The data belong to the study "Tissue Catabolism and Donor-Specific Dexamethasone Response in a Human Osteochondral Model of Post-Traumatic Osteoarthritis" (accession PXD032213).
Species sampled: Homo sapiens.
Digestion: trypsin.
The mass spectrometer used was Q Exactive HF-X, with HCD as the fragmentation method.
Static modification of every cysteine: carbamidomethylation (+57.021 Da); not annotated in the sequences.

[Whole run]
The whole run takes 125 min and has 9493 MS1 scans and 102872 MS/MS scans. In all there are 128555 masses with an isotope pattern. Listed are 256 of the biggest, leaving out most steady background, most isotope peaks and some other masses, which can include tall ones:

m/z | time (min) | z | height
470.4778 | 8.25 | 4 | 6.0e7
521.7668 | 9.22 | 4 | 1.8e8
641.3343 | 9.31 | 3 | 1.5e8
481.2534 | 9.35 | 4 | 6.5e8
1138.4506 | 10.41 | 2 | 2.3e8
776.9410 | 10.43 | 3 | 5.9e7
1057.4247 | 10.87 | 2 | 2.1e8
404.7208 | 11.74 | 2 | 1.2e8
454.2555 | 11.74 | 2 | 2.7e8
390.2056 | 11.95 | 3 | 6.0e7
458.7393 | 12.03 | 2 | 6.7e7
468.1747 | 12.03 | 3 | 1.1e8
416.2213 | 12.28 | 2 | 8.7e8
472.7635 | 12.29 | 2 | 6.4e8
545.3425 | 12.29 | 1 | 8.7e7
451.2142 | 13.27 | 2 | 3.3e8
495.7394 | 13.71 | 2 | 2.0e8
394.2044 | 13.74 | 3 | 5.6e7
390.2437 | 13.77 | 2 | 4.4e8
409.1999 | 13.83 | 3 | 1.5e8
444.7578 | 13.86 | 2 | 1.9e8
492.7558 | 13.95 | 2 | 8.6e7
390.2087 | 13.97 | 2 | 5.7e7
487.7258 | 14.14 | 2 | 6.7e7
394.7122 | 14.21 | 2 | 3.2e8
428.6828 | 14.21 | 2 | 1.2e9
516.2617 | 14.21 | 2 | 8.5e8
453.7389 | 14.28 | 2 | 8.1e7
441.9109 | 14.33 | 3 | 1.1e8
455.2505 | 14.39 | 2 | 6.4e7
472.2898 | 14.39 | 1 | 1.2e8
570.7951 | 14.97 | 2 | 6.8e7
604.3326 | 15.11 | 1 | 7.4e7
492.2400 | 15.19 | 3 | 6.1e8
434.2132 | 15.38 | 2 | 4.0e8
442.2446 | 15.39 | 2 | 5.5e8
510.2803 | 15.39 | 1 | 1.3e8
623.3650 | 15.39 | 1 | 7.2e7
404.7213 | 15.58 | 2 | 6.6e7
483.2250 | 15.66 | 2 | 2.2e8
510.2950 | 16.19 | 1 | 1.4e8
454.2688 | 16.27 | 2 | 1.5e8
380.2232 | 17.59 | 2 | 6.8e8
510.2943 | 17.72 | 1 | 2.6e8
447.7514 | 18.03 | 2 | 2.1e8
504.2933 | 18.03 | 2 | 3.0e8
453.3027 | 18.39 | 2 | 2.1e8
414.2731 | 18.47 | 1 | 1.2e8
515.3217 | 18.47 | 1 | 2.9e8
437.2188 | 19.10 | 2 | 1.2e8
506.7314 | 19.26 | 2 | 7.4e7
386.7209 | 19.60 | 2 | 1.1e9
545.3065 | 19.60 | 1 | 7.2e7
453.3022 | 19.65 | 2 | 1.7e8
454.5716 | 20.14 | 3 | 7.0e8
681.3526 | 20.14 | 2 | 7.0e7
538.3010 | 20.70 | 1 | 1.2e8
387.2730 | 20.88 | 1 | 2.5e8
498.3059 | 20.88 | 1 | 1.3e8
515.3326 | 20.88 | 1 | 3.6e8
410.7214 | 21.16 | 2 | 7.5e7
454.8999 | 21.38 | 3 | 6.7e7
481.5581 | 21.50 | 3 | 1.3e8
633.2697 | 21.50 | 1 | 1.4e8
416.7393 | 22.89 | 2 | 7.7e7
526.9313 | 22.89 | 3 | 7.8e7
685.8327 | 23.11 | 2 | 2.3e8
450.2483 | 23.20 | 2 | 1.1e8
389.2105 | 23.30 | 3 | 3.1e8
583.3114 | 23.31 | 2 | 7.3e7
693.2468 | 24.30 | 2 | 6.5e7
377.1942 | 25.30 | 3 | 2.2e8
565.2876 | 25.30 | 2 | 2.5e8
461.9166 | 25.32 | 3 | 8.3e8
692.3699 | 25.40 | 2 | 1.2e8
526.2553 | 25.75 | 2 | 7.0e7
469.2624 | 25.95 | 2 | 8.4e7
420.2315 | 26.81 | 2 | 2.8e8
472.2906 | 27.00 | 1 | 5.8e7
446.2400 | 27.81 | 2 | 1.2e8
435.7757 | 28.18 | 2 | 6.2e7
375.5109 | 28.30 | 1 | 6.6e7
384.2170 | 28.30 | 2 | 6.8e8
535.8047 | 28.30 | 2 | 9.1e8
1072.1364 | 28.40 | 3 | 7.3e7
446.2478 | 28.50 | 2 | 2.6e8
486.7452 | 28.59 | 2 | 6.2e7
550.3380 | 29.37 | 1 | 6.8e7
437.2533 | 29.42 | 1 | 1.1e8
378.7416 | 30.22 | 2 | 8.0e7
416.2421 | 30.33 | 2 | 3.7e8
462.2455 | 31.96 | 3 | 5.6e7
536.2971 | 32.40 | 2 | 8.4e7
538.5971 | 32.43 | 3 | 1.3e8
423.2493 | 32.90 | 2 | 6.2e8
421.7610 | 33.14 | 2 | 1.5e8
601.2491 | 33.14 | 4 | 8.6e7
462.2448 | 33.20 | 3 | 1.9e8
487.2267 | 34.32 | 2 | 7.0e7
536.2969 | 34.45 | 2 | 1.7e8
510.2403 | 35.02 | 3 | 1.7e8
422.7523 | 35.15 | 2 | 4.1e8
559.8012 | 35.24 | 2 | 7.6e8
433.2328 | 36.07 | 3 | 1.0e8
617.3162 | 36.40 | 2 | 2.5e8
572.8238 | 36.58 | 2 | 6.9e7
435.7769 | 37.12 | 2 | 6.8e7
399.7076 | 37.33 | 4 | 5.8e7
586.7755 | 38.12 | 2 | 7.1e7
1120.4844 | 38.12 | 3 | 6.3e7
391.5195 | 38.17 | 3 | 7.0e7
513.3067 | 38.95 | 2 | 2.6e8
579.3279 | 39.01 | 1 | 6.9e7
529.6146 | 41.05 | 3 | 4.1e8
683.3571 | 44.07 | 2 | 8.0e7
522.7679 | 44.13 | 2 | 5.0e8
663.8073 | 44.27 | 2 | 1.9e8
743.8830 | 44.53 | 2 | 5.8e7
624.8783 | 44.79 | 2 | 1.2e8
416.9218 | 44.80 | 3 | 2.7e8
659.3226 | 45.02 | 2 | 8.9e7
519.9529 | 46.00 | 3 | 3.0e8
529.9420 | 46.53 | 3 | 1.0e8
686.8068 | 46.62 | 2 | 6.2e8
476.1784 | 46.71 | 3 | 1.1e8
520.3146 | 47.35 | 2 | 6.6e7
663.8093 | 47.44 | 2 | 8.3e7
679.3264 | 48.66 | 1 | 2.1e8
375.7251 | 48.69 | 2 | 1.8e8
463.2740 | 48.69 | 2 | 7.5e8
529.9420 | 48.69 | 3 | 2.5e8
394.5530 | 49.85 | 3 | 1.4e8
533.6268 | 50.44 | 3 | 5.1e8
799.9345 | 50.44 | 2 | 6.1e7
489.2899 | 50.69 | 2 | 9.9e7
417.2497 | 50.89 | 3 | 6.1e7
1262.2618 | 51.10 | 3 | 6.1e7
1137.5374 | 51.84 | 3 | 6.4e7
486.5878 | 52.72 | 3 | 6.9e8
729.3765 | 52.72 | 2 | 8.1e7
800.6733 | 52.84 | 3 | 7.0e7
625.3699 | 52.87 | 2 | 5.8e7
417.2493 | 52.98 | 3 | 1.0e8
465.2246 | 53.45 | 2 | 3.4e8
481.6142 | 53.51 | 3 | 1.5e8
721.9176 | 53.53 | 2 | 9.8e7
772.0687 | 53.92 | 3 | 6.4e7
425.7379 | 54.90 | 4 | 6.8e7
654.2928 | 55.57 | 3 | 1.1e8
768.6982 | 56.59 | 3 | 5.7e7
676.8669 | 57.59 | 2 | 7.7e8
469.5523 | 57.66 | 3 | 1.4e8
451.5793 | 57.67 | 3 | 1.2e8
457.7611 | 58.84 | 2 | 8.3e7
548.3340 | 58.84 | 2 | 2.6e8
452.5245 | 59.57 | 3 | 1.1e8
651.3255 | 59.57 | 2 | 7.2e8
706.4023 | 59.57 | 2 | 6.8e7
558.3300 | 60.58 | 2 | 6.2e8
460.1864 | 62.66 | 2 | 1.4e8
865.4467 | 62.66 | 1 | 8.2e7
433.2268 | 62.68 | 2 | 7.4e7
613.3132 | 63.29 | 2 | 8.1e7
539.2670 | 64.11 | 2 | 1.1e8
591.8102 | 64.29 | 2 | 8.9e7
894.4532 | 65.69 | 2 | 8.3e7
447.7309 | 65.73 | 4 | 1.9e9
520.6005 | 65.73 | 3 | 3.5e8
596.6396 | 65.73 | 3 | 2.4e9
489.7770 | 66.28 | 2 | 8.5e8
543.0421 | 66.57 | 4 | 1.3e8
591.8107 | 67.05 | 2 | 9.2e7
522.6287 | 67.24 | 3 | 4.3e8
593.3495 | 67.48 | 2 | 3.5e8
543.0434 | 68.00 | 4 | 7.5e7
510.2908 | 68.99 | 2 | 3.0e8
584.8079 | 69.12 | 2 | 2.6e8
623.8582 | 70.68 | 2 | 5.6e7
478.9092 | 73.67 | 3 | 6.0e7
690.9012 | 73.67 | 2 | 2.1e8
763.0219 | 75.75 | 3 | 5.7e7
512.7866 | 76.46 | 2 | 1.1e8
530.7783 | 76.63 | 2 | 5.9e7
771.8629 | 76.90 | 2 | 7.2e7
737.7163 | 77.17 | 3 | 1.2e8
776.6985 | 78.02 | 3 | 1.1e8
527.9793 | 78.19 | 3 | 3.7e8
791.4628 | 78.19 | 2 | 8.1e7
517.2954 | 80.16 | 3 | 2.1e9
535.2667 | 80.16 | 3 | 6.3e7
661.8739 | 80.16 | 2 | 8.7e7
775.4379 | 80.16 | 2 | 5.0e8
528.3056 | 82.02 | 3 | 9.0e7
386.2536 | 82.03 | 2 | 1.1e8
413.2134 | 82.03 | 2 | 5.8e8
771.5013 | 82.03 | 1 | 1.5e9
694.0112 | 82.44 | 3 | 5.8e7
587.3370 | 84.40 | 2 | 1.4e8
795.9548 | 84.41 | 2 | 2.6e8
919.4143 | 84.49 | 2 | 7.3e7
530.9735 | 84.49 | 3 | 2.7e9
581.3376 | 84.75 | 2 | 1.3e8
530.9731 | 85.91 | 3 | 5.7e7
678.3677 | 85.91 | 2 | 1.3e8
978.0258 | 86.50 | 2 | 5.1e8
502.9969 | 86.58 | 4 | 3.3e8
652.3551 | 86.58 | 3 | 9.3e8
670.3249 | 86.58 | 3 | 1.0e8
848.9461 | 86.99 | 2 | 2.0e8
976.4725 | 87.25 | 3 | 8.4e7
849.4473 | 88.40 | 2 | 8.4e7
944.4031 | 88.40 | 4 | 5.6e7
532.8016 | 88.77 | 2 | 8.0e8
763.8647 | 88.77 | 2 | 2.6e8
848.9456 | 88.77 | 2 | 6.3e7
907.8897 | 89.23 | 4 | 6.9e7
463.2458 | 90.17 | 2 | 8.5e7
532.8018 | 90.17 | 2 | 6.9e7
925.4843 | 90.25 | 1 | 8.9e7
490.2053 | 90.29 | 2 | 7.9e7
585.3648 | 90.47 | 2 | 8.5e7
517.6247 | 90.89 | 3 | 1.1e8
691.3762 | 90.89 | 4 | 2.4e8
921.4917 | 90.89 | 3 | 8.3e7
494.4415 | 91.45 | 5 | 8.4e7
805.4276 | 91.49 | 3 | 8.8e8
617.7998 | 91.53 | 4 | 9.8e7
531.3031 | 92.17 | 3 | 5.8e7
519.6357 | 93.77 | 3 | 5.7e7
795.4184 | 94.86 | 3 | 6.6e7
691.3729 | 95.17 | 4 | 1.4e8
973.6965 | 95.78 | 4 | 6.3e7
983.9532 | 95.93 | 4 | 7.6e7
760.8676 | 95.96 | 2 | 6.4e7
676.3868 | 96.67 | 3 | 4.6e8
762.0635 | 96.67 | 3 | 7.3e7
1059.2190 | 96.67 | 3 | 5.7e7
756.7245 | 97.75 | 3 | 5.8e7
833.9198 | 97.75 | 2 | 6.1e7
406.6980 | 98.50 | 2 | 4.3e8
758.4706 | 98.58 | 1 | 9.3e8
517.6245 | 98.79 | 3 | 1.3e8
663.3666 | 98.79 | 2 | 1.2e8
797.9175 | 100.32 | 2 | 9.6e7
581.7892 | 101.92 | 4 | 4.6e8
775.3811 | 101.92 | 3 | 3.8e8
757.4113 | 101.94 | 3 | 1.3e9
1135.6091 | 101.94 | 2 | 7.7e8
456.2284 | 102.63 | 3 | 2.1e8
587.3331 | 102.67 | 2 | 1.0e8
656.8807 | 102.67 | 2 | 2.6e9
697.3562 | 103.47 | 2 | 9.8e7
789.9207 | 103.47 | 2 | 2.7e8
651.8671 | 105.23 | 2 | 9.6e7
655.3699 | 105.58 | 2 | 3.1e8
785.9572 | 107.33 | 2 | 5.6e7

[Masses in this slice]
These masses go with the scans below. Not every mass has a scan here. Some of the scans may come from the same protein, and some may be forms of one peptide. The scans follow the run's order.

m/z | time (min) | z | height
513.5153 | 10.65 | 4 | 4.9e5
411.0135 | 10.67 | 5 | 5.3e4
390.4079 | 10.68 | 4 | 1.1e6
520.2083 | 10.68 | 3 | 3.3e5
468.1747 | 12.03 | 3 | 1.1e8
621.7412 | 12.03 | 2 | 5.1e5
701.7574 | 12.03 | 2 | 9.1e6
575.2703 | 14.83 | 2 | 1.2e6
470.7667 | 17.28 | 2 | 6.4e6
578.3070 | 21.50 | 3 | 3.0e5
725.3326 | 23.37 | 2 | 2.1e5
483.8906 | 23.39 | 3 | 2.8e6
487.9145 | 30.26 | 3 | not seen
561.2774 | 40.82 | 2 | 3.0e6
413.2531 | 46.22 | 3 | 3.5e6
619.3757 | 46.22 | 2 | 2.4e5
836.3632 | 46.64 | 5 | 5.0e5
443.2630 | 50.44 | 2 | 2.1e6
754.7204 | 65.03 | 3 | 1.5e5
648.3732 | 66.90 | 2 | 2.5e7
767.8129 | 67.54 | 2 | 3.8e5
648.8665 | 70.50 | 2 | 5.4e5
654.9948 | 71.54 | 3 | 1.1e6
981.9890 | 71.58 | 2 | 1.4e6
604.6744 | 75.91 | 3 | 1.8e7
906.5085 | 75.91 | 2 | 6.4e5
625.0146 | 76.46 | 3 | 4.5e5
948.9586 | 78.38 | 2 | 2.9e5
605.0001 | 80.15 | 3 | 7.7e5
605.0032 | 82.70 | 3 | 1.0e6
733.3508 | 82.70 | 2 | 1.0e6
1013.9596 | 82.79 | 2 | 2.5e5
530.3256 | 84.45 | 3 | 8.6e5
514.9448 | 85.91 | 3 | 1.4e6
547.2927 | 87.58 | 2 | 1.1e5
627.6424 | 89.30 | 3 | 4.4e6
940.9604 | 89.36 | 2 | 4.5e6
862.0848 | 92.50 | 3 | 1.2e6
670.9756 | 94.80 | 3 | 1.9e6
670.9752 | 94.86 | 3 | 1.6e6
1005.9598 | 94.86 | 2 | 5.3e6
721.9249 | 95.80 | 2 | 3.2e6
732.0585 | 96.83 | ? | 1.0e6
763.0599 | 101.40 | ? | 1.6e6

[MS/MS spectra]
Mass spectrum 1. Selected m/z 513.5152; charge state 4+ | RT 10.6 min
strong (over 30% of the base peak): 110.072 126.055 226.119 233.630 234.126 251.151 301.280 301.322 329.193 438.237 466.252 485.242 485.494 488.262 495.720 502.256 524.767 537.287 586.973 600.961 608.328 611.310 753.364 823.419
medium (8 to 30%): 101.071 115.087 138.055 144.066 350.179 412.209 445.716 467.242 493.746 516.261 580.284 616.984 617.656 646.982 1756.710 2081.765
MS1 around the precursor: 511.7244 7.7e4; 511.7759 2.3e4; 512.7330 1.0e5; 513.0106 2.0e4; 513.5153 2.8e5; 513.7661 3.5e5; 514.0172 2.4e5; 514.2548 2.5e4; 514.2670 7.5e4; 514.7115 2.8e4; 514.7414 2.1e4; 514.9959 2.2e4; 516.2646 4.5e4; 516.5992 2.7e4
Suggested sequence: LHRPQNQEPQSQAAHGPR, 90%
Protein: a variant or close relative of Collagen alpha-2(XI) chain (COL11A2, P13942)
Annotated peaks:
101.071 Q immonium
110.072 H immonium
226.119 internal-PQ
233.630 y4^2+
251.151 b2
329.193 y3
350.179 y10^3+
412.209 y8^2+
466.252 y4
467.242 y9-H2O^2+
485.242 y17^4+
485.494 y17^4+ isotope
493.746 b8-NH3^2+
502.256 b8^2+
516.261 y10-NH3^2+
524.767 y10^2+
537.287 y5
580.284 y11-H2O^2+
600.961 y16^3+
608.328 y6
823.419 y8

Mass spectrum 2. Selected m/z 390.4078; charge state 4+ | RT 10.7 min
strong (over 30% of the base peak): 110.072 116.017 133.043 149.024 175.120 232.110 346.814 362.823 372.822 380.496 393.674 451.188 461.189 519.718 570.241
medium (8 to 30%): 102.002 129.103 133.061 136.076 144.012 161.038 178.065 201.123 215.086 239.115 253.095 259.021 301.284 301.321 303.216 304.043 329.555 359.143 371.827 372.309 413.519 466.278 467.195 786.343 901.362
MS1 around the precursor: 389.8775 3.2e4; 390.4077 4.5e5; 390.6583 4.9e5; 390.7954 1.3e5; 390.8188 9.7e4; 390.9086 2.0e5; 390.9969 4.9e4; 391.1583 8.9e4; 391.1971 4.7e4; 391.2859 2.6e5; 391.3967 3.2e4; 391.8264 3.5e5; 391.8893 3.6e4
Suggested sequence: CCVTHDCCYKR, 99%
Protein: Phospholipase A2, membrane associated (PLA2G2A, P14555)
Annotated peaks:
110.072 H immonium
133.043 a1
136.076 Y immonium
175.120 y1
201.123 internal-VT
239.115 internal-TH
253.095 internal-HD
303.216 y2
346.814 y7^3+
380.496 y8^3+
393.674 y5^2+
413.519 y9^3+
451.188 y6^2+
466.278 y3
519.718 y7^2+
570.241 y8^2+
786.343 y5
901.362 y6

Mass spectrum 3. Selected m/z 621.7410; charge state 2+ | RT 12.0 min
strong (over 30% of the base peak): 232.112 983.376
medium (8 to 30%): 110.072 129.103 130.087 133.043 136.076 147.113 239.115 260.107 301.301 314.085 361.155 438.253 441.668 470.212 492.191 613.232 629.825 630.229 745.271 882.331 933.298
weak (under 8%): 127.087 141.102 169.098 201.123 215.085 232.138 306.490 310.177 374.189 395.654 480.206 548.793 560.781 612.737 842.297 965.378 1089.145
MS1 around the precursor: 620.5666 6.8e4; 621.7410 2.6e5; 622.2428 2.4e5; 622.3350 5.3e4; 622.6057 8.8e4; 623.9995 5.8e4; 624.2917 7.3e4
Suggested sequence: CVTHDCCYK, 99%
Protein: Phospholipase A2, membrane associated (PLA2G2A, P14555)
Annotated peaks:
110.072 H immonium
129.103 y1-H2O
130.087 y1-NH3
133.043 a1
136.076 Y immonium
147.113 y1
201.123 internal-VT
232.112 a2
239.115 internal-TH
260.107 b2
310.177 y2
361.155 b3
441.668 y6^2+
470.212 y3
480.206 b4-H2O
492.191 y7^2+
612.737 prec-H2O^2+
745.271 y5
882.331 y6
933.298 b7
983.376 y7

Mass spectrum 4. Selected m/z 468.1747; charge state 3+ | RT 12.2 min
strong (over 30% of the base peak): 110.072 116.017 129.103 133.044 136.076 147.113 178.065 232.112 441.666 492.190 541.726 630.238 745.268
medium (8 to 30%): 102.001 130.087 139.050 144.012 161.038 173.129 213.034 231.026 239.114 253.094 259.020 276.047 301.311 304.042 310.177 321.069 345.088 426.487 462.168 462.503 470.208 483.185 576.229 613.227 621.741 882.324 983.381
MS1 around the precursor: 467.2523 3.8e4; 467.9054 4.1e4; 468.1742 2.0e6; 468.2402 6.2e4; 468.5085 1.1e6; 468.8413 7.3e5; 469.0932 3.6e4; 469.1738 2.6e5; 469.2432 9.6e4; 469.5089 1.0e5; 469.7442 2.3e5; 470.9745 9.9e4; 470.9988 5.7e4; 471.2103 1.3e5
Compared with scan 2, the neutral mass is about 156.10 Da lighter. Shifted by that mass, divided by the ion's charge: scan 2's y2 to 147.113 (y1 here), y3 to 310.177 (y2 here), y5 to 630.238 (y4 here), y6 to 745.268 (y5 here), y7^2+ to 441.666 (y6^2+ here).
Suggested sequence: CCVTHDCCYK, 99%
Protein: Phospholipase A2, membrane associated (PLA2G2A, P14555)
Annotated peaks:
110.072 H immonium
129.103 y1-H2O
130.087 y1-NH3
133.044 a1
136.076 Y immonium
147.113 y1
239.114 internal-TH
253.094 internal-HD
310.177 y2
321.069 b2
441.666 y6^2+
462.168 prec-H2O^3+
462.503 prec-NH3^3+
470.208 y3
483.185 y7-H2O^2+
492.190 y7^2+
541.726 y8^2+
613.227 y9-NH3^2+
621.741 y9^2+
630.238 y4
745.268 y5
882.324 y6
983.381 y7

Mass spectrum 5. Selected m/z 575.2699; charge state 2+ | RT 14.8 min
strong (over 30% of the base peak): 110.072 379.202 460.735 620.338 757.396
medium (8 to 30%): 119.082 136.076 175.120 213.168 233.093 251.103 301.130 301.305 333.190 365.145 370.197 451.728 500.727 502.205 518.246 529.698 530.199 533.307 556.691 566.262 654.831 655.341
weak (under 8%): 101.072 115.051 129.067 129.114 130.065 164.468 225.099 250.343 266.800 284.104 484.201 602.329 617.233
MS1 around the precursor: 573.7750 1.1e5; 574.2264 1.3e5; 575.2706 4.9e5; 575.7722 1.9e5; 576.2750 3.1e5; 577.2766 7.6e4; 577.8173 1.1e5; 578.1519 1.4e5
Suggested sequence: GGN[Deamidated]YHSSLGTR, 99%
Protein: Sushi repeat-containing protein SRPX2 (SRPX2, O60687)
Annotated peaks:
110.072 H immonium
115.051 b2
129.114 R immonium
136.076 Y immonium
175.120 y1
225.099 internal-HS
301.130 internal-YH
333.190 y3
370.197 y7-H2O^2+
379.202 y7^2+
451.728 y8-H2O^2+
460.735 y8^2+
502.205 a5
518.246 y9^2+
530.199 b5
533.307 y5
566.262 prec-H2O^2+
602.329 y6-H2O
617.233 b6
620.338 y6
757.396 y7

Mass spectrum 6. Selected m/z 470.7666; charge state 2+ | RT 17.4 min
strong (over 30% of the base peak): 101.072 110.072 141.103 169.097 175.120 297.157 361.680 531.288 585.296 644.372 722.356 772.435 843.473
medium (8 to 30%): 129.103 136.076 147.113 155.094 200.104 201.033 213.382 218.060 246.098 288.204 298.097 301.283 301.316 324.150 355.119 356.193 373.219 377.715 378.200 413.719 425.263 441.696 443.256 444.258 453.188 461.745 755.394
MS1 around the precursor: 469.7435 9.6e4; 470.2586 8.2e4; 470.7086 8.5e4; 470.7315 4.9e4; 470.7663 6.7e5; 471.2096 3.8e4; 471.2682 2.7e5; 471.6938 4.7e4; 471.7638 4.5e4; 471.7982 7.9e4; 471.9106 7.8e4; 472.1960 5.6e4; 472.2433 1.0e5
Suggested sequence: PAQLSAPTR, 99%
Protein: Collagen alpha-2(XI) chain (COL11A2, P13942)
Annotated peaks:
101.072 Q immonium
141.103 a2
169.097 b2
175.120 y1
200.104 internal-AQ
297.157 b3
356.193 y3-NH3
373.219 y3
377.715 y7-H2O^2+
378.200 y7-NH3^2+
413.719 y8-NH3^2+
444.258 y4
531.288 y5
644.372 y6
755.394 y7-NH3
772.435 y7
843.473 y8

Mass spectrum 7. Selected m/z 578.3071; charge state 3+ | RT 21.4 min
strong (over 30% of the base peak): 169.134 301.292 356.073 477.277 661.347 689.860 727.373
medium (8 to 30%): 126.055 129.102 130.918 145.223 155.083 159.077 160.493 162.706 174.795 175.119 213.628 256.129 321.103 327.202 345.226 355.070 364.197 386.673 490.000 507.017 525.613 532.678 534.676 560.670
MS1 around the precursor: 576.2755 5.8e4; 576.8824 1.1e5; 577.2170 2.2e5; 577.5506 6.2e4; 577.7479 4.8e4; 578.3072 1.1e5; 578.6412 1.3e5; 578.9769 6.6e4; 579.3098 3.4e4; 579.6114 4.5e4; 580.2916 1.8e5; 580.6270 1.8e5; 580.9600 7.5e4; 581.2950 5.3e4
Suggested sequence: TGPVGP[Oxidation]AGPAGKP[Oxidation]GPDGLR, 20%; TGPVGPAGP[Oxidation]AGKP[Oxidation]GPDGLR, 15%
Localization is not certain.
Protein: Collagen alpha-2(XI) chain (COL11A2, P13942), if the peptide is right
Annotated peaks, taking the likeliest candidate:
159.077 b2
175.119 y1
256.129 b3
345.226 y3
525.613 y17^3+
661.347 y14^2+
689.860 y15^2+
727.373 y7

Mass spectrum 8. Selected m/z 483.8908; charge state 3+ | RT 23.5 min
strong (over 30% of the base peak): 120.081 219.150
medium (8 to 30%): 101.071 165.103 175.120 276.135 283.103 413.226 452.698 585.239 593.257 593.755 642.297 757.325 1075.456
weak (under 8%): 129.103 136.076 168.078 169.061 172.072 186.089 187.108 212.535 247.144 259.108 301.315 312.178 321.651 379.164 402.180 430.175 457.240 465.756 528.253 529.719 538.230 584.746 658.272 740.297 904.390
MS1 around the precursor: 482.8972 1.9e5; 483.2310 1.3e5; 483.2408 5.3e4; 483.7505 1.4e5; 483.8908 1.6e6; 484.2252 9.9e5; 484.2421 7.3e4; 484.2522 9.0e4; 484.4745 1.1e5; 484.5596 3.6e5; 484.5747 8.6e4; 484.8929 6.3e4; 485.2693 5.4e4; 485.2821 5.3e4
Suggested sequence: VFQGNFDNDTHR, 99%
Protein: EGF-like repeat and discoidin I-like domain-containing protein 3 (EDIL3, O43854)
Annotated peaks:
101.071 Q immonium
120.081 F immonium
172.072 internal-GN
175.120 y1
186.089 internal-QG
219.150 a2
247.144 b2
276.135 internal-FQ
312.178 y2
321.651 y5^2+
379.164 y6^2+
413.226 y3
452.698 y7^2+
528.253 y4
529.719 y9-NH3^2+
538.230 y9^2+
593.257 y10-H2O^2+
593.755 y10-NH3^2+
642.297 y5
740.297 y6-NH3
757.325 y6
904.390 y7
1075.456 y9

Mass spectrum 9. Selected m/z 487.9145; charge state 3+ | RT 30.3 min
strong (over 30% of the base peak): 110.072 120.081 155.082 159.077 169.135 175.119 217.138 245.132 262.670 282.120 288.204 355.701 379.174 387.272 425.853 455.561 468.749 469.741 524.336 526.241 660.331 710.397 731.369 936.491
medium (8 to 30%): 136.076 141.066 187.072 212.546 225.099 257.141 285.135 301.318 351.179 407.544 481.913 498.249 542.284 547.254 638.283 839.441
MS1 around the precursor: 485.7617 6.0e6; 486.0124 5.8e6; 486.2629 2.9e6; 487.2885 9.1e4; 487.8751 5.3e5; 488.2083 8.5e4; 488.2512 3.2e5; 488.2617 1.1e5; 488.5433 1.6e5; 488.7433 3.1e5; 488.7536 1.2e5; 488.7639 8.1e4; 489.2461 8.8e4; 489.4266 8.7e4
Suggested sequence: PGSHFPEGEHVIR, 99%
Protein: Sushi repeat-containing protein SRPX2 (SRPX2, O60687)
Annotated peaks:
110.072 H immonium
120.081 F immonium
155.082 b2
159.077 internal-EG-CO
175.119 y1
187.072 internal-EG
225.099 internal-SH
245.132 internal-FP
257.141 internal-HF-CO
262.670 y4^2+
282.120 internal-GSH
285.135 internal-HF
288.204 y2
351.179 a4
355.701 y6^2+
379.174 b4
387.272 y3
407.544 y10^3+
455.561 y12^3+
468.749 y8^2+
481.913 prec-H2O^3+
498.249 a5
524.336 y4
526.241 b5
542.284 y9^2+
710.397 y6
731.369 prec^2+
839.441 y7
936.491 y8

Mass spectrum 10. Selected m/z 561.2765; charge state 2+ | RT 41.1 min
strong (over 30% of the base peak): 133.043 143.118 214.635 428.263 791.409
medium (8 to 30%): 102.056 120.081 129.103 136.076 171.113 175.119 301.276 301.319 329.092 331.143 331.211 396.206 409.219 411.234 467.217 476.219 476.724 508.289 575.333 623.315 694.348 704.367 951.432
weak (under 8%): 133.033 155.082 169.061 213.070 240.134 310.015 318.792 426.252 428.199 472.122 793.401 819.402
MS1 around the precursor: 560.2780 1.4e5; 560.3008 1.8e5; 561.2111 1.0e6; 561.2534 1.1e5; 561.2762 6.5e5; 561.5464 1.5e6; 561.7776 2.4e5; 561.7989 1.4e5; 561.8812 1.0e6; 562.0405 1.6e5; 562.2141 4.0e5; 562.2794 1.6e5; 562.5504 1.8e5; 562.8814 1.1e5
Suggested sequence: GICPADVAYR, 99%
Protein: Collagen alpha-2(XI) chain (COL11A2, P13942)
Annotated peaks:
133.043 C(cam) immonium
136.076 Y immonium
143.118 a2
171.113 b2
175.119 y1
331.143 b3
396.206 y7^2+
409.219 y3
428.199 b4
467.217 y8-H2O^2+
476.219 y8^2+
476.724 y8^2+ isotope
508.289 y4
623.315 y5
694.348 y6
791.409 y7
951.432 y8

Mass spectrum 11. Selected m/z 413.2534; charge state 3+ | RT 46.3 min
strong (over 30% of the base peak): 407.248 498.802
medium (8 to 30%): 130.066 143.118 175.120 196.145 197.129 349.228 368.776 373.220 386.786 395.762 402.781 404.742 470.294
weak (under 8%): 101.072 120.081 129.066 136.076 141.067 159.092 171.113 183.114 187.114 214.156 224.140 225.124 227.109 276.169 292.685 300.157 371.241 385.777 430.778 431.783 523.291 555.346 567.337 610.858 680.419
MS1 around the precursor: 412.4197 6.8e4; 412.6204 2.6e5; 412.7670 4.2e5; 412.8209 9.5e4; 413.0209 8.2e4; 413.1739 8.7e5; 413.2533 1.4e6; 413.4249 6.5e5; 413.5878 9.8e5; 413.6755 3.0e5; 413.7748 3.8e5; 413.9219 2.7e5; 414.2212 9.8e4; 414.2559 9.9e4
Suggested sequence: QLGLELGRPVR, 99%
Protein: Collagen alpha-2(XI) chain (COL11A2, P13942)
Annotated peaks:
101.072 a1
143.118 internal-LG-CO
171.113 internal-LG
175.120 y1
197.129 internal-PV
214.156 a2
224.140 b2-H2O
225.124 b2-NH3
292.685 y5^2+
300.157 internal-GLE
349.228 y6^2+
371.241 y3
404.742 y7-H2O^2+
407.248 prec-H2O^3+
470.294 y8^2+
498.802 y9^2+
523.291 b5-H2O
555.346 y10^2+
567.337 y5-NH3
680.419 y6-NH3

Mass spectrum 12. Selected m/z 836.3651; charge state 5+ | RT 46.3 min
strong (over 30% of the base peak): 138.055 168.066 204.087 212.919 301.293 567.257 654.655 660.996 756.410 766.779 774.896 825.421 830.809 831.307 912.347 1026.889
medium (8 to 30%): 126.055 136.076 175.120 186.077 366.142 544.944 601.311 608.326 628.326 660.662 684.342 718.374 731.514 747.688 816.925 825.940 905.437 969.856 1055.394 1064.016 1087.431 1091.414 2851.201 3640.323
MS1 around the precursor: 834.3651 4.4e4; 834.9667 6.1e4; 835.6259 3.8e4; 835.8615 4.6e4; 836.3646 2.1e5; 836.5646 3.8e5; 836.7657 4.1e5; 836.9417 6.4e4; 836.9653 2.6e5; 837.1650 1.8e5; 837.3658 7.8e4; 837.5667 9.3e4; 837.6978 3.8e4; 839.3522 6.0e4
Suggested sequence: RCPTLKPPQHGYLTCTSAGDNYGATCEYHCDGGYDR, 90%
Protein: Sushi repeat-containing protein SRPX2 (SRPX2, O60687)
Annotated peaks:
136.076 Y immonium
175.120 y1
567.257 y5
608.326 b10^2+
628.326 b5
718.374 b12^2+
747.688 b20^3+
756.410 b6
766.779 y12^2+
774.896 b13^2+
816.925 b14-NH3^2+
825.421 b14^2+
830.809 y14^2+
831.307 y14^2+ isotope
905.437 b15^2+
912.347 y15^2+
1026.889 y17^2+
1055.394 y18^2+

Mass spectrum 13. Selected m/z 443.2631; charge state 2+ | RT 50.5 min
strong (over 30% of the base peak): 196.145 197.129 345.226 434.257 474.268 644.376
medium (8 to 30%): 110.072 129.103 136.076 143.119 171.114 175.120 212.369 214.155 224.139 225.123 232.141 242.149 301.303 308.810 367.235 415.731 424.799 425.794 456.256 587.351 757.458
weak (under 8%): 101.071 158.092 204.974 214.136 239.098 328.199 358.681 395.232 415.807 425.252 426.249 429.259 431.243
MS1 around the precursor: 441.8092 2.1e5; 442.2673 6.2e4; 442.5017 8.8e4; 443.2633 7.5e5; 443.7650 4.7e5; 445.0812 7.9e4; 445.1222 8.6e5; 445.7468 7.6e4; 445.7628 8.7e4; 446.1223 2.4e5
Suggested sequence: QLGLELGR, 85%; QIGLELGR, 15%
Leucine and isoleucine cannot be told apart here.
Protein: Collagen alpha-2(XI) chain (COL11A2, P13942) (or a close relative)
Annotated peaks, taking the likeliest candidate:
101.071 a1
143.119 internal-LG-CO
158.092 y1-NH3
171.114 internal-LG
175.120 y1
214.155 a2
224.139 b2-H2O
225.123 b2-NH3
232.141 y2
242.149 b2
328.199 y3-NH3
345.226 y3
395.232 b4-NH3
434.257 prec-H2O^2+
456.256 y4-H2O
474.268 y4
587.351 y5
644.376 y6
757.458 y7

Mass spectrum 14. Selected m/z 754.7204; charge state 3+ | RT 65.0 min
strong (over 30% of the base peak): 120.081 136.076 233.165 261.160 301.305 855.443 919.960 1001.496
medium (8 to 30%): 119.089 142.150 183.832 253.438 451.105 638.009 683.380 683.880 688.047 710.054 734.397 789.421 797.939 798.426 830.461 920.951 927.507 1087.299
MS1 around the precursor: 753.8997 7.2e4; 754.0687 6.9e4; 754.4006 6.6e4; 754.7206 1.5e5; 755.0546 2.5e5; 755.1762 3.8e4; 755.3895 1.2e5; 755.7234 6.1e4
Suggested sequence: FLYEDQTGRPQPPSQPVFR, 90%
Protein: Collagen alpha-2(XI) chain (COL11A2, P13942)
Annotated peaks:
120.081 F immonium
136.076 Y immonium
233.165 a2
261.160 b2
683.380 y12^2+
683.880 y12^2+ isotope
789.421 y14-NH3^2+
797.939 y14^2+
830.461 y7
855.443 y15^2+
919.960 y16^2+
927.507 y8
1001.496 y17^2+

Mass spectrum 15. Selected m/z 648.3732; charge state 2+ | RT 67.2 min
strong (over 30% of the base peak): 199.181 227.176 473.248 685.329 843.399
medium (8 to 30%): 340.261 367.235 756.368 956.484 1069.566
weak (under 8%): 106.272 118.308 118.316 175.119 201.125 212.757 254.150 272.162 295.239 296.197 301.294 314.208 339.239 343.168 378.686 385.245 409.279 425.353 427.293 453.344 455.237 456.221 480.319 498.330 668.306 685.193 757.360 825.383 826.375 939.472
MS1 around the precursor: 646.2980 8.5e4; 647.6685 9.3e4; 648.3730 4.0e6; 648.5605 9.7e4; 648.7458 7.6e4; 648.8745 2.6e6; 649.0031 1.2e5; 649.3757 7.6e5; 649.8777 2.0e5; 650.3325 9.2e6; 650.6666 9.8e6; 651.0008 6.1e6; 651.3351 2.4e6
Suggested sequence: LLIISAPDPSNR, 99%
Protein: Sushi repeat-containing protein SRPX2 (SRPX2, O60687)
Annotated peaks:
175.119 y1
199.181 a2
201.125 internal-IS
227.176 b2
254.150 internal-ISA-H2O
272.162 internal-ISA
296.197 internal-IIS-H2O
314.208 internal-IIS
340.261 b3
343.168 y6^2+
378.686 y7^2+
385.245 internal-IISA
425.353 a4
427.293 internal-LIIS
453.344 b4
455.237 y4-H2O
456.221 y4-NH3
473.248 y4
668.306 y6-NH3
685.329 y6
756.368 y7
825.383 y8-H2O
826.375 y8-NH3
843.399 y8
956.484 y9
1069.566 y10

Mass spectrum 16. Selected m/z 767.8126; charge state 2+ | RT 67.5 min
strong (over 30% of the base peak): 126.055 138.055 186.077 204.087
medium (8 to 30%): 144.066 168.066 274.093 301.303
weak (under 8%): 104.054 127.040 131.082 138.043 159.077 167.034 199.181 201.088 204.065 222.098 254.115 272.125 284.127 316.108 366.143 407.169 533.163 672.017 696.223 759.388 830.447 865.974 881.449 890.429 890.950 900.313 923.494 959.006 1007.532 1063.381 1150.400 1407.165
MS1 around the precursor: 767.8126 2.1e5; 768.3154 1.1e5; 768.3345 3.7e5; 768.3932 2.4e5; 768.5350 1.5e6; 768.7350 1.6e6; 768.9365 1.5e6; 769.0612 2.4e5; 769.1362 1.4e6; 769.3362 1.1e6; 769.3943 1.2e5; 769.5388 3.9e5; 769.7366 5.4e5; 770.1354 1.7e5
Suggested sequence: EAALSYGFYGCHC, 90%
Protein: Phospholipase A2, membrane associated (PLA2G2A, P14555)
Annotated peaks:
201.088 b2
254.115 b3-H2O
272.125 b3
316.108 y2
533.163 y4
696.223 y5
900.313 y7
1063.381 y8
1150.400 y9

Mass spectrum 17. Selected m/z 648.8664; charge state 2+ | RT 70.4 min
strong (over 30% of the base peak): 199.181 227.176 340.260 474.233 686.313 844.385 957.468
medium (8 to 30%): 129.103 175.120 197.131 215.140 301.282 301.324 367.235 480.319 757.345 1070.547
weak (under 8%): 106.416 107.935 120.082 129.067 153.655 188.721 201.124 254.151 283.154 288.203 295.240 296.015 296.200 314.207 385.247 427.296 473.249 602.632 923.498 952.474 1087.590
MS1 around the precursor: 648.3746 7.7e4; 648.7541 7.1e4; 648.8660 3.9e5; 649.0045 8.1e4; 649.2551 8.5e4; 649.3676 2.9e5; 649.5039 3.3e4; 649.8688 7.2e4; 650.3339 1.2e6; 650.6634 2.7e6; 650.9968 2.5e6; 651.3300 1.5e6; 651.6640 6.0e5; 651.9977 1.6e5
Compared with scan 15, the neutral mass is about 0.99 Da heavier. Shared peaks include scan 15's b2, b3 and y1. Moved by the same mass: that scan's y4 to 474.233, y6 to 686.313, y7 to 757.345, y8 to 844.385, y9 to 957.468.
Suggested sequence: LLIISAPDPSN[Deamidated]R, 95%
Protein: Sushi repeat-containing protein SRPX2 (SRPX2, O60687)
Annotated peaks:
175.120 y1
199.181 a2
201.124 internal-IS
227.176 b2
296.200 internal-IIS-H2O
314.207 internal-IIS
340.260 b3
385.247 internal-IISA
427.296 internal-LIIS
474.233 y4
686.313 y6
757.345 y7
844.385 y8
957.468 y9
1070.547 y10

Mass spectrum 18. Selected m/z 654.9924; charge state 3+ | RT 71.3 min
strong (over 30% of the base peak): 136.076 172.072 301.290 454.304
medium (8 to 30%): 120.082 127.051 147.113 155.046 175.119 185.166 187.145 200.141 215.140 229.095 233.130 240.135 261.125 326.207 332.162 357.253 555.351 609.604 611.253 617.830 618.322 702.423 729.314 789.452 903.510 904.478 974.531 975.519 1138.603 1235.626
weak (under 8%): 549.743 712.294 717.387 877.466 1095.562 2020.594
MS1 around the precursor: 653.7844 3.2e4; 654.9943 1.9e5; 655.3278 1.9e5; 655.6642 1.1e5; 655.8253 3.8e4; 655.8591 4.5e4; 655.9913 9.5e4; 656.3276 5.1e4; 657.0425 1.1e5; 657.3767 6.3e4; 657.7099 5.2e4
Suggested sequence: GNIDNNTPYANSFTPPIK, 99%
Protein: EGF-like repeat and discoidin I-like domain-containing protein 3 (EDIL3, O43854)
Annotated peaks:
120.082 F immonium
136.076 Y immonium
147.113 y1
155.046 b2-NH3
172.072 b2
229.095 internal-NN
233.130 internal-PY-CO
261.125 internal-PY
332.162 internal-PYA
357.253 y3
454.304 y4
555.351 y5
611.253 b6-NH3
617.830 y11^2+
702.423 y6
712.294 b7-NH3
729.314 b7
789.452 y7
974.531 y9

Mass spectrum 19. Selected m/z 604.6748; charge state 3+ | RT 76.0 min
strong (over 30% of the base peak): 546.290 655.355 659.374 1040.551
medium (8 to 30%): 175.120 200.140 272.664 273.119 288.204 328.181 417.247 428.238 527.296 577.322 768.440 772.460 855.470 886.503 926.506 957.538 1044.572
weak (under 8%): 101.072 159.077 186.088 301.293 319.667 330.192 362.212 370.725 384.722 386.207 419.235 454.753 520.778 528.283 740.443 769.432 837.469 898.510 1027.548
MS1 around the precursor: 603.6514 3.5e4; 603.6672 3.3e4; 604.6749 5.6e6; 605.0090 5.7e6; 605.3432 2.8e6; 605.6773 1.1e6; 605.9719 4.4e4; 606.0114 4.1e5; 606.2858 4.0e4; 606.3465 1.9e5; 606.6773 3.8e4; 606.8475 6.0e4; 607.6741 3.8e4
Suggested sequence: IREQQLSANIIEELR, 99%
Protein: Sushi repeat-containing protein SRPX2 (SRPX2, O60687)
Annotated peaks:
101.072 Q immonium
159.077 internal-SA
175.120 y1
186.088 internal-AN
273.119 internal-SAN
288.204 y2
319.667 b5-NH3^2+
328.181 b5^2+
330.192 y5^2+
384.722 b6^2+
386.207 internal-LSAN
417.247 y3
419.235 b7-H2O^2+
428.238 b7^2+
454.753 b8-H2O^2+
520.778 b9^2+
527.296 b4
528.283 y4-H2O
546.290 y4
577.322 b10^2+
655.355 b5
659.374 y5
740.443 a6
768.440 b6
772.460 y6
837.469 b7-H2O
855.470 b7
886.503 y7
898.510 a8
926.506 b8
957.538 y8
1027.548 y9-NH3
1040.551 b9
1044.572 y9

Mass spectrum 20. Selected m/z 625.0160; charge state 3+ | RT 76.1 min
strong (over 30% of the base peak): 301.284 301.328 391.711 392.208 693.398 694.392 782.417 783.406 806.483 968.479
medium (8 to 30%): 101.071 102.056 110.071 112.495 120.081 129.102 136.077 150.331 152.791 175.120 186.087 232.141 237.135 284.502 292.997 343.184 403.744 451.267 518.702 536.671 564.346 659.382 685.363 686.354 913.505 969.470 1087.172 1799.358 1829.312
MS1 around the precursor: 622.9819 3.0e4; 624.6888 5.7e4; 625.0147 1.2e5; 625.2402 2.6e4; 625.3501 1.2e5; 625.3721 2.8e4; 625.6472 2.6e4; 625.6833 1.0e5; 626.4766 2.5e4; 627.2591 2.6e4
Suggested sequence: HVTIIELVGQ[Deamidated]PPQEVGR, 65%; HVTIIELVGQPPQ[Deamidated]EVGR, 25%
Localization is not certain.
Protein: Sushi repeat-containing protein SRPX2 (SRPX2, O60687)
Annotated peaks, taking the likeliest candidate:
101.071 Q immonium
102.056 E immonium
110.071 H immonium
175.120 y1
232.141 y2
237.135 b2
343.184 y6^2+
391.711 y7^2+
403.744 b7^2+
451.267 b4
564.346 b5
685.363 y6
693.398 b6
782.417 y7
806.483 b7
968.479 y9

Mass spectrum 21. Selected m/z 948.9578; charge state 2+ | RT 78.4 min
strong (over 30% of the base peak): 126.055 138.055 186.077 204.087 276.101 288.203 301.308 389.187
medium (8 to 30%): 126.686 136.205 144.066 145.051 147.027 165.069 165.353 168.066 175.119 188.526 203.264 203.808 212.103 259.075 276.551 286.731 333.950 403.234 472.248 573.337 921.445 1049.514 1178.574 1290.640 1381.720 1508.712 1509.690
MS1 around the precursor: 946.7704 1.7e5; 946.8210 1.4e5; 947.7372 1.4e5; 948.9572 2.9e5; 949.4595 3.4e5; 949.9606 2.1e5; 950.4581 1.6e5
Suggested sequence: M[Oxidation]QISMLQQSTCGLDLR, 99%
Protein: Sushi repeat-containing protein SRPX2 (SRPX2, O60687)
Annotated peaks:
175.119 y1
212.103 b2-CH4SO
259.075 b2-NH3
276.101 b2
288.203 y2
389.187 b3
403.234 y3
573.337 y5
921.445 y8
1049.514 y9
1290.640 y11
1508.712 y13

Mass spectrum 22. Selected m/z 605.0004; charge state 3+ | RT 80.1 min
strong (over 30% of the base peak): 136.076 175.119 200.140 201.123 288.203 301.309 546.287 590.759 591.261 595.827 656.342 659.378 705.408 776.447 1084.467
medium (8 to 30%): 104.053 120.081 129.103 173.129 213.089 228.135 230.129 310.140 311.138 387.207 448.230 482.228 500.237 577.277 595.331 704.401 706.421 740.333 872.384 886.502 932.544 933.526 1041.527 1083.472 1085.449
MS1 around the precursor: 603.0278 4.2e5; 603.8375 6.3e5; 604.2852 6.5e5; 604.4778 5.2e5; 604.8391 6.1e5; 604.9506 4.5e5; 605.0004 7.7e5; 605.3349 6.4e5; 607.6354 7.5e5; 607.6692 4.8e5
Suggested sequence: IREQ[Deamidated]QLSANIIEELR, 45%; IREQQ[Deamidated]LSANIIEELR, 45%
Localization is not certain.
Protein: Sushi repeat-containing protein SRPX2 (SRPX2, O60687)
Annotated peaks, taking the likeliest candidate:
175.119 y1
288.203 y2
500.237 internal-EQ[Deamidated]QL
546.287 y4
656.342 b5
659.378 y5
886.502 y7
1041.527 b9

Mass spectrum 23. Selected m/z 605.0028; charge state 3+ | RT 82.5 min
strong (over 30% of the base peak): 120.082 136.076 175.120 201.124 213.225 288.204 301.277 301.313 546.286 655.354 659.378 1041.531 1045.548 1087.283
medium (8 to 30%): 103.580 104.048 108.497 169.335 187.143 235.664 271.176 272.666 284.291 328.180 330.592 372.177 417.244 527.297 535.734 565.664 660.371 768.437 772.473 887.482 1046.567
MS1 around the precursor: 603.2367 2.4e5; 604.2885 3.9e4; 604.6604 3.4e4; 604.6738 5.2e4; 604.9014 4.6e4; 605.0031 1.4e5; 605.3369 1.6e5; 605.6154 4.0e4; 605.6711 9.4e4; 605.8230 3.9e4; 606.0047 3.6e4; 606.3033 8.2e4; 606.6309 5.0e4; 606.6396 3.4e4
Relative to scan 19, the neutral mass is about 0.98 Da heavier. The peaks in common include scan 19's b5, b5^2+, b6, y1, y2, y3, y4 and y5. Shifted by that mass: scan 19's b9 to 1041.531, y7 to 887.482, y9 to 1045.548.
Suggested sequence: IREQQLSAN[Deamidated]IIEELR, 99%
Protein: Sushi repeat-containing protein SRPX2 (SRPX2, O60687)
Annotated peaks:
175.120 y1
201.124 internal-LS
271.176 y2-NH3
288.204 y2
328.180 b5^2+
372.177 internal-IEE
417.244 y3
527.297 b4
546.286 y4
655.354 b5
659.378 y5
768.437 b6
887.482 y7
1041.531 b9
1045.548 y9

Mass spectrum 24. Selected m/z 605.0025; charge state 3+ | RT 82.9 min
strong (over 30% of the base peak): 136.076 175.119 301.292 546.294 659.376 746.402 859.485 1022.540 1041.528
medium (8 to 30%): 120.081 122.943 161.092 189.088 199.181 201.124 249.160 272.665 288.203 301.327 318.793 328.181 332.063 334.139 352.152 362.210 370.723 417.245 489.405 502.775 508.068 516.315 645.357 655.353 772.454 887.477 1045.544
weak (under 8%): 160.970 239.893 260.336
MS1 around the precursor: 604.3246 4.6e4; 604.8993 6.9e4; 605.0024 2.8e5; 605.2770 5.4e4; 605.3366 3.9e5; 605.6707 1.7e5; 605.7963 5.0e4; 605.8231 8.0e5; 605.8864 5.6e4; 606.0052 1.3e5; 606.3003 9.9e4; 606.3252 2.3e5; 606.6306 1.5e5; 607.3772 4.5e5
Same precursor as scan 23 and at about the same time. The peaks in common include that scan's b9, y1, y2, y3, y4, y5, y7 and y9.
Suggested sequence: IREQQLSAN[Deamidated]IIEELR, 98%
Protein: Sushi repeat-containing protein SRPX2 (SRPX2, O60687)
Annotated peaks:
175.119 y1
288.203 y2
328.181 b5^2+
417.245 y3
546.294 y4
655.353 b5
659.376 y5
772.454 y6
887.477 y7
1041.528 b9
1045.544 y9

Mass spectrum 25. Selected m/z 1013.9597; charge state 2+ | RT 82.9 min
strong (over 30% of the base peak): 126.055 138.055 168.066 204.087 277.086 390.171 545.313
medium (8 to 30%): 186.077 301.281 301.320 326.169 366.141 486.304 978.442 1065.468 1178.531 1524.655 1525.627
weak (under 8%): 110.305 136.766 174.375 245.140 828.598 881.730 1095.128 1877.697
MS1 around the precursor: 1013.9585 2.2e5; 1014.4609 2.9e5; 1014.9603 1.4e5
Suggested sequence: M[Oxidation]ELLGCELSGCSEPLGMK, 90%
Protein: EGF-like repeat and discoidin I-like domain-containing protein 3 (EDIL3, O43854)
Annotated peaks:
277.086 b2
390.171 b3
545.313 y5
978.442 y9
1065.468 y10
1524.655 y14

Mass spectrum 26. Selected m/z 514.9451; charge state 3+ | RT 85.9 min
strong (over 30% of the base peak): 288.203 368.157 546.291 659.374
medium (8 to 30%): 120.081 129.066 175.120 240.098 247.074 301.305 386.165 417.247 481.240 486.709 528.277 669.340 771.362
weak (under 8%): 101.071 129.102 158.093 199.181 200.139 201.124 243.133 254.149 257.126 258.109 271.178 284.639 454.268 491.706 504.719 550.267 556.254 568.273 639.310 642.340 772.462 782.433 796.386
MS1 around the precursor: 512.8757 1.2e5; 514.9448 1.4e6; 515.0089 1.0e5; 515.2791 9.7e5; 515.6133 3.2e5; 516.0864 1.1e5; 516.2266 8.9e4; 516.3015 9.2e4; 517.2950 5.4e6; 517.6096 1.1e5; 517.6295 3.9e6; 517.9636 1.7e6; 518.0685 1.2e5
Relative to scan 19, the neutral mass is about 269.19 Da lighter. Recurring here: scan 19's y1, y2, y3, y4, y5 and y6. Shifted by that mass: that scan's b4 to 258.109 (b2 here), b5 to 386.165 (b3 here), b9 to 771.362 (b7 here).
Suggested sequence: EQQLSANIIEELR, 99%
Protein: Sushi repeat-containing protein SRPX2 (SRPX2, O60687)
Annotated peaks:
101.071 Q immonium
158.093 y1-NH3
175.120 y1
201.124 internal-LS
240.098 b2-H2O
243.133 internal-IE
257.126 internal-QQ
258.109 b2
271.178 y2-NH3
288.203 y2
368.157 b3-H2O
386.165 b3
417.247 y3
481.240 b4-H2O
528.277 y4-H2O
546.291 y4
568.273 b5-H2O
639.310 b6-H2O
642.340 y5-NH3
659.374 y5
771.362 b7
772.462 y6

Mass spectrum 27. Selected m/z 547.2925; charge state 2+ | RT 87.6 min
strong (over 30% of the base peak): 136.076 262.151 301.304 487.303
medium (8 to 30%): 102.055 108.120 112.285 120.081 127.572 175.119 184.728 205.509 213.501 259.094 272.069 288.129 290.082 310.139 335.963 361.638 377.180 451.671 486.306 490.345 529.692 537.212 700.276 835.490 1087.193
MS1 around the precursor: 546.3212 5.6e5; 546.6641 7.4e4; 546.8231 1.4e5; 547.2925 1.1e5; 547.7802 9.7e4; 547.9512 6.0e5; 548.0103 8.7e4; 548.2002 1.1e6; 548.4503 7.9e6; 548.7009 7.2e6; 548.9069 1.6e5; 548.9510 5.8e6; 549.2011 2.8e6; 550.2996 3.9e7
Suggested sequence: unassigned

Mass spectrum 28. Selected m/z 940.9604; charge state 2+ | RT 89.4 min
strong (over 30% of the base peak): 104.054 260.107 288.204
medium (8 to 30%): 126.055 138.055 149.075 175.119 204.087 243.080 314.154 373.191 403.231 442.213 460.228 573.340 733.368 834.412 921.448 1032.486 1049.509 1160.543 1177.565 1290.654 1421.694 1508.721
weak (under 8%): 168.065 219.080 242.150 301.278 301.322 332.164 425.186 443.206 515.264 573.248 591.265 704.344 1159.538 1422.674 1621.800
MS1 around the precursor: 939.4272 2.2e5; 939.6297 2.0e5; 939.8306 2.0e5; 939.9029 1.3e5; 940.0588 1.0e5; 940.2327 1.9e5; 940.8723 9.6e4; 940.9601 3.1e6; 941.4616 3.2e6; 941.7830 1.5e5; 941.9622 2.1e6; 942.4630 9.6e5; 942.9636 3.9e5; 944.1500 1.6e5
Compared with scan 21, this peptide measures about 15.99 Da lighter. Shared peaks include scan 21's y1, y2, y3, y5, y8, y9, y11 and y13. Moved by the same mass: that scan's b2 to 260.107, b3 to 373.191.
Suggested sequence: MQISMLQQSTCGLDLR, 99%
Protein: Sushi repeat-containing protein SRPX2 (SRPX2, O60687)
Annotated peaks:
104.054 M immonium
175.119 y1
219.080 internal-SM
242.150 internal-QI
243.080 b2-NH3
260.107 b2
288.204 y2
314.154 internal-ISM-H2O
332.164 internal-ISM
373.191 b3
403.231 y3
442.213 b4-H2O
460.228 b4
573.248 b5-H2O
573.340 y5
591.265 b5
704.344 b6
733.368 y6
834.412 y7
921.448 y8
1032.486 y9-NH3
1049.509 y9
1160.543 y10-NH3
1177.565 y10
1290.654 y11
1421.694 y12
1508.721 y13
1621.800 y14

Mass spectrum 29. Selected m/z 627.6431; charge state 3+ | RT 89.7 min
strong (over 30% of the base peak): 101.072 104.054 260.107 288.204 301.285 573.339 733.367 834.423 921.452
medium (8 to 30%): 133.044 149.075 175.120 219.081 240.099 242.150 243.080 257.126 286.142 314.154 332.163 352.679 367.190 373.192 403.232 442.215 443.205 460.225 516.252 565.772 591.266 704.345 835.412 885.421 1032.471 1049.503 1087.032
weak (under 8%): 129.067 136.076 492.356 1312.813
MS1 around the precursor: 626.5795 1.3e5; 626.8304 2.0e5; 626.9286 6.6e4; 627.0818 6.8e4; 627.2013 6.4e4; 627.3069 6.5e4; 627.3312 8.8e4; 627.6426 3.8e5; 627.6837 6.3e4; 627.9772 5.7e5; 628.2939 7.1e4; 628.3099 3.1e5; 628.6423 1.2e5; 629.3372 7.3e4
The same neutral mass as scan 28, at another charge and at about the same time. The peaks in common include that scan's y1, y2, y3, y5, y6, y7, y8 and y9.
Suggested sequence: MQISMLQQSTCGLDLR, 99%
Protein: Sushi repeat-containing protein SRPX2 (SRPX2, O60687)
Annotated peaks:
101.072 Q immonium
104.054 M immonium
133.044 C(cam) immonium
175.120 y1
219.081 internal-SM
242.150 internal-QI
243.080 b2-NH3
257.126 internal-QQ
260.107 b2
286.142 internal-GLD
288.204 y2
314.154 internal-ISM-H2O
332.163 internal-ISM
367.190 y6^2+
373.192 b3
403.232 y3
442.215 b4-H2O
460.225 b4
516.252 y9-H2O^2+
573.339 y5
591.266 b5
704.345 b6
733.367 y6
834.423 y7
921.452 y8
1049.503 y9

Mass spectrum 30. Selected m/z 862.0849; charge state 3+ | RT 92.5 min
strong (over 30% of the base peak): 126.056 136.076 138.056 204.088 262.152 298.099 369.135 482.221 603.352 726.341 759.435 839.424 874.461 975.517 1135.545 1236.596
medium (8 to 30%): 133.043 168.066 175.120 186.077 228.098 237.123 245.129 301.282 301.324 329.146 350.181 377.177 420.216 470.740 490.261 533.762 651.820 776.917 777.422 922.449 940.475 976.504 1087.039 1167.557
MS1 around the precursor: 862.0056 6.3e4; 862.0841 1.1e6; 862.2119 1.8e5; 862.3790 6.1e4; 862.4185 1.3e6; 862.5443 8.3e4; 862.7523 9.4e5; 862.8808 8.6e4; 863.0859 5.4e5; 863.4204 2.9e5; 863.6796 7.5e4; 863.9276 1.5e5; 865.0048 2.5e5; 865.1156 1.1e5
Suggested sequence: CHALPFITSGTYTCTN[Deamidated]GVLLDSR, 99%
Protein: Sushi repeat-containing protein SRPX2 (SRPX2, O60687)
Annotated peaks:
133.043 a1
136.076 Y immonium
175.120 y1
237.123 y4-NH3^2+
245.129 y2-NH3
262.152 y2
298.099 b2
369.135 b3
377.177 y3
420.216 b7^2+
470.740 b8^2+
482.221 b4
490.261 y4
533.762 b10-H2O^2+
603.352 y5
726.341 b6
759.435 y7
839.424 b7
874.461 y8
922.449 b8-H2O
940.475 b8
975.517 y9
1135.545 y10
1167.557 b11-H2O
1236.596 y11

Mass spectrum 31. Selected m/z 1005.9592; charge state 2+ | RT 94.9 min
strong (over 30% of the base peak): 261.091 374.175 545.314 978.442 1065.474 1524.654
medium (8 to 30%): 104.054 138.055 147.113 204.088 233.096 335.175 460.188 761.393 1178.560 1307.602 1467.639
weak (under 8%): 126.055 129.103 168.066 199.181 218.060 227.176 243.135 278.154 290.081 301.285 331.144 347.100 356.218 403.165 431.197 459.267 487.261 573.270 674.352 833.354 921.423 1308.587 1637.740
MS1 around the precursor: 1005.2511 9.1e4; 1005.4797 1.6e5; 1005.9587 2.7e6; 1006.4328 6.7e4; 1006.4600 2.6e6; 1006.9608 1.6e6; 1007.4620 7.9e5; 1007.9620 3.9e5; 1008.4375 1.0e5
Relative to scan 25, this peptide measures about 16.00 Da lighter. Recurring here: scan 25's y5, y9, y10 and y14. Moved by the same mass: that scan's b2 to 261.091, b3 to 374.175.
Suggested sequence: MELLGCELSGCSEPLGMK, 99%
Protein: EGF-like repeat and discoidin I-like domain-containing protein 3 (EDIL3, O43854)
Annotated peaks:
104.054 M immonium
129.103 y1-H2O
147.113 y1
199.181 internal-LL-CO
218.060 internal-GC
227.176 internal-LL
233.096 a2
243.135 internal-EL
261.091 b2
278.154 y2
290.081 internal-CE
331.144 internal-LGC
335.175 y3
347.100 internal-GCE
356.218 internal-ELL
374.175 b3
403.165 internal-CEL
459.267 a4
460.188 internal-LGCE
487.261 b4
545.314 y5
674.352 y6
761.393 y7
833.354 b7
921.423 y8
978.442 y9
1065.474 y10
1178.560 y11
1307.602 y12
1467.639 y13
1524.654 y14
1637.740 y15

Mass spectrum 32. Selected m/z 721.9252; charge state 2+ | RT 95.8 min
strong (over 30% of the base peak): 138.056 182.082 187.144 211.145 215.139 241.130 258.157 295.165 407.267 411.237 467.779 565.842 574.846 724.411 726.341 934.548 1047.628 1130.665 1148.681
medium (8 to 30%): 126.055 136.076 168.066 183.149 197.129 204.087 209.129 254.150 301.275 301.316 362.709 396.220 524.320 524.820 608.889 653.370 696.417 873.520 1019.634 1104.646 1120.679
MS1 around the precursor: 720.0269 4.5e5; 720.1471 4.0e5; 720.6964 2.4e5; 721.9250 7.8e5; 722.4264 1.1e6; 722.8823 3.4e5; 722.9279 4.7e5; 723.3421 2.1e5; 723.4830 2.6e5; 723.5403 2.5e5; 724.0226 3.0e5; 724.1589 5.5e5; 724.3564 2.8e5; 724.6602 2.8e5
Suggested sequence: TRPGLQAPLLTLY, 99%
Protein: Collagen alpha-2(XI) chain (COL11A2, P13942)
Annotated peaks:
136.076 Y immonium
182.082 y1
183.149 internal-PL-CO
187.144 internal-LT-CO
197.129 internal-LT-H2O
211.145 internal-PL
215.139 internal-LT
241.130 b2-NH3
258.157 b2
295.165 y2
362.709 b7^2+
411.237 b8^2+
467.779 b9^2+
524.320 b10^2+
524.820 b10^2+ isotope
565.842 b11-H2O^2+
574.846 b11^2+
653.370 b6
696.417 a7
724.411 b7
934.548 b9
1019.634 a10
1047.628 b10
1120.679 a11
1130.665 b11-H2O
1148.681 b11

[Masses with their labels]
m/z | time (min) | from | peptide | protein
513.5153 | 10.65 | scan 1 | LHRPQNQEPQSQAAHGPR | a variant or close relative of COL11A2
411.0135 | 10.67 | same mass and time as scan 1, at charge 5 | LHRPQNQEPQSQAAHGPR | a variant or close relative of COL11A2
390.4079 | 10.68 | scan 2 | CCVTHDCCYKR | PLA2G2A
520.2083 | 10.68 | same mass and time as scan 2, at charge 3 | CCVTHDCCYKR | PLA2G2A
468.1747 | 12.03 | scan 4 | CCVTHDCCYK | PLA2G2A
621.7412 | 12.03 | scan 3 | CVTHDCCYK | PLA2G2A
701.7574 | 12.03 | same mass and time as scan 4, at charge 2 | CCVTHDCCYK | PLA2G2A
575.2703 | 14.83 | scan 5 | GGN[Deamidated]YHSSLGTR | SRPX2
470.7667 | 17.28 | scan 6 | PAQLSAPTR | COL11A2
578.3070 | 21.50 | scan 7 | TGPVGP[Oxidation]AGPAGKP[Oxidation]GPDGLR (only a guess) | COL11A2, if the peptide is right
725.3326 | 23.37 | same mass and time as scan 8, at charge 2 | VFQGNFDNDTHR | EDIL3
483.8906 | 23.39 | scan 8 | VFQGNFDNDTHR | EDIL3
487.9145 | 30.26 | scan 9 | PGSHFPEGEHVIR | SRPX2
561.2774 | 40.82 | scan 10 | GICPADVAYR | COL11A2
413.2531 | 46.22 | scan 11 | QLGLELGRPVR | COL11A2
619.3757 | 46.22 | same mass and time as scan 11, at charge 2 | QLGLELGRPVR | COL11A2
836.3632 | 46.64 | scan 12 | RCPTLKPPQHGYLTCTSAGDNYGATCEYHCDGGYDR | SRPX2
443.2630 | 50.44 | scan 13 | QLGLELGR | COL11A2 (or a close relative)
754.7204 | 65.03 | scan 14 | FLYEDQTGRPQPPSQPVFR | COL11A2
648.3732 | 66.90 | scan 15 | LLIISAPDPSNR | SRPX2
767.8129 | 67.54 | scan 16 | EAALSYGFYGCHC | PLA2G2A
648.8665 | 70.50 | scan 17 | LLIISAPDPSN[Deamidated]R | SRPX2
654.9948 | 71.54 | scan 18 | GNIDNNTPYANSFTPPIK | EDIL3
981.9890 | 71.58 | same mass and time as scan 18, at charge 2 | GNIDNNTPYANSFTPPIK | EDIL3
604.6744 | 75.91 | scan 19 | IREQQLSANIIEELR | SRPX2
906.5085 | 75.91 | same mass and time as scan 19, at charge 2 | IREQQLSANIIEELR | SRPX2
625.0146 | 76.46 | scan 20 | HVTIIELVGQ[Deamidated]PPQEVGR (site uncertain) | SRPX2
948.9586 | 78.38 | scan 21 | M[Oxidation]QISMLQQSTCGLDLR | SRPX2
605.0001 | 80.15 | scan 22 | IREQ[Deamidated]QLSANIIEELR (site uncertain) | SRPX2
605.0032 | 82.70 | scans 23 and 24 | IREQQLSAN[Deamidated]IIEELR | SRPX2
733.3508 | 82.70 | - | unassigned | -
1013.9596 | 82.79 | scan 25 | M[Oxidation]ELLGCELSGCSEPLGMK | EDIL3
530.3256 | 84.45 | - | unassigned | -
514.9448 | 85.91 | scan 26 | EQQLSANIIEELR | SRPX2
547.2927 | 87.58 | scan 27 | unassigned | -
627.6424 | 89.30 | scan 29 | MQISMLQQSTCGLDLR | SRPX2
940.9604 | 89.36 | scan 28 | MQISMLQQSTCGLDLR | SRPX2
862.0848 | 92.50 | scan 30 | CHALPFITSGTYTCTN[Deamidated]GVLLDSR | SRPX2
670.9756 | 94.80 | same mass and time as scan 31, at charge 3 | MELLGCELSGCSEPLGMK | EDIL3
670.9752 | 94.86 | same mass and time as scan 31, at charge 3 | MELLGCELSGCSEPLGMK | EDIL3
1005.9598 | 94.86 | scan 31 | MELLGCELSGCSEPLGMK | EDIL3
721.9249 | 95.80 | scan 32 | TRPGLQAPLLTLY | COL11A2
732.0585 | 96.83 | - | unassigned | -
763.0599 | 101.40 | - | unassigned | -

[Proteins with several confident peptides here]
- Scans 1, 6, 10, 11, 13, 14 and 32: 7 peptides of Collagen alpha-2(XI) chain (COL11A2, P13942) or of its close relatives. Scan 7 may belong here too.
- Scans 2, 3, 4 and 16: 4 peptides of Phospholipase A2, membrane associated (PLA2G2A, P14555). These scans cover residues 36-48 and 63-73 of its 144 residues.
- Scans 5, 9, 12, 15, 17, 19, 20, 21, 22, 23, 24, 26, 28, 29 and 30: 9 peptides of Sushi repeat-containing protein SRPX2 (SRPX2, O60687). These scans cover residues 76-86, 122-144, 228-240, 263-298, 344-355 and 359-406 of its 465 residues.
- Scans 8, 18, 25 and 31: 3 peptides of EGF-like repeat and discoidin I-like domain-containing protein 3 (EDIL3, O43854). These scans cover residues 273-290, 309-326 and 432-443 of its 480 residues.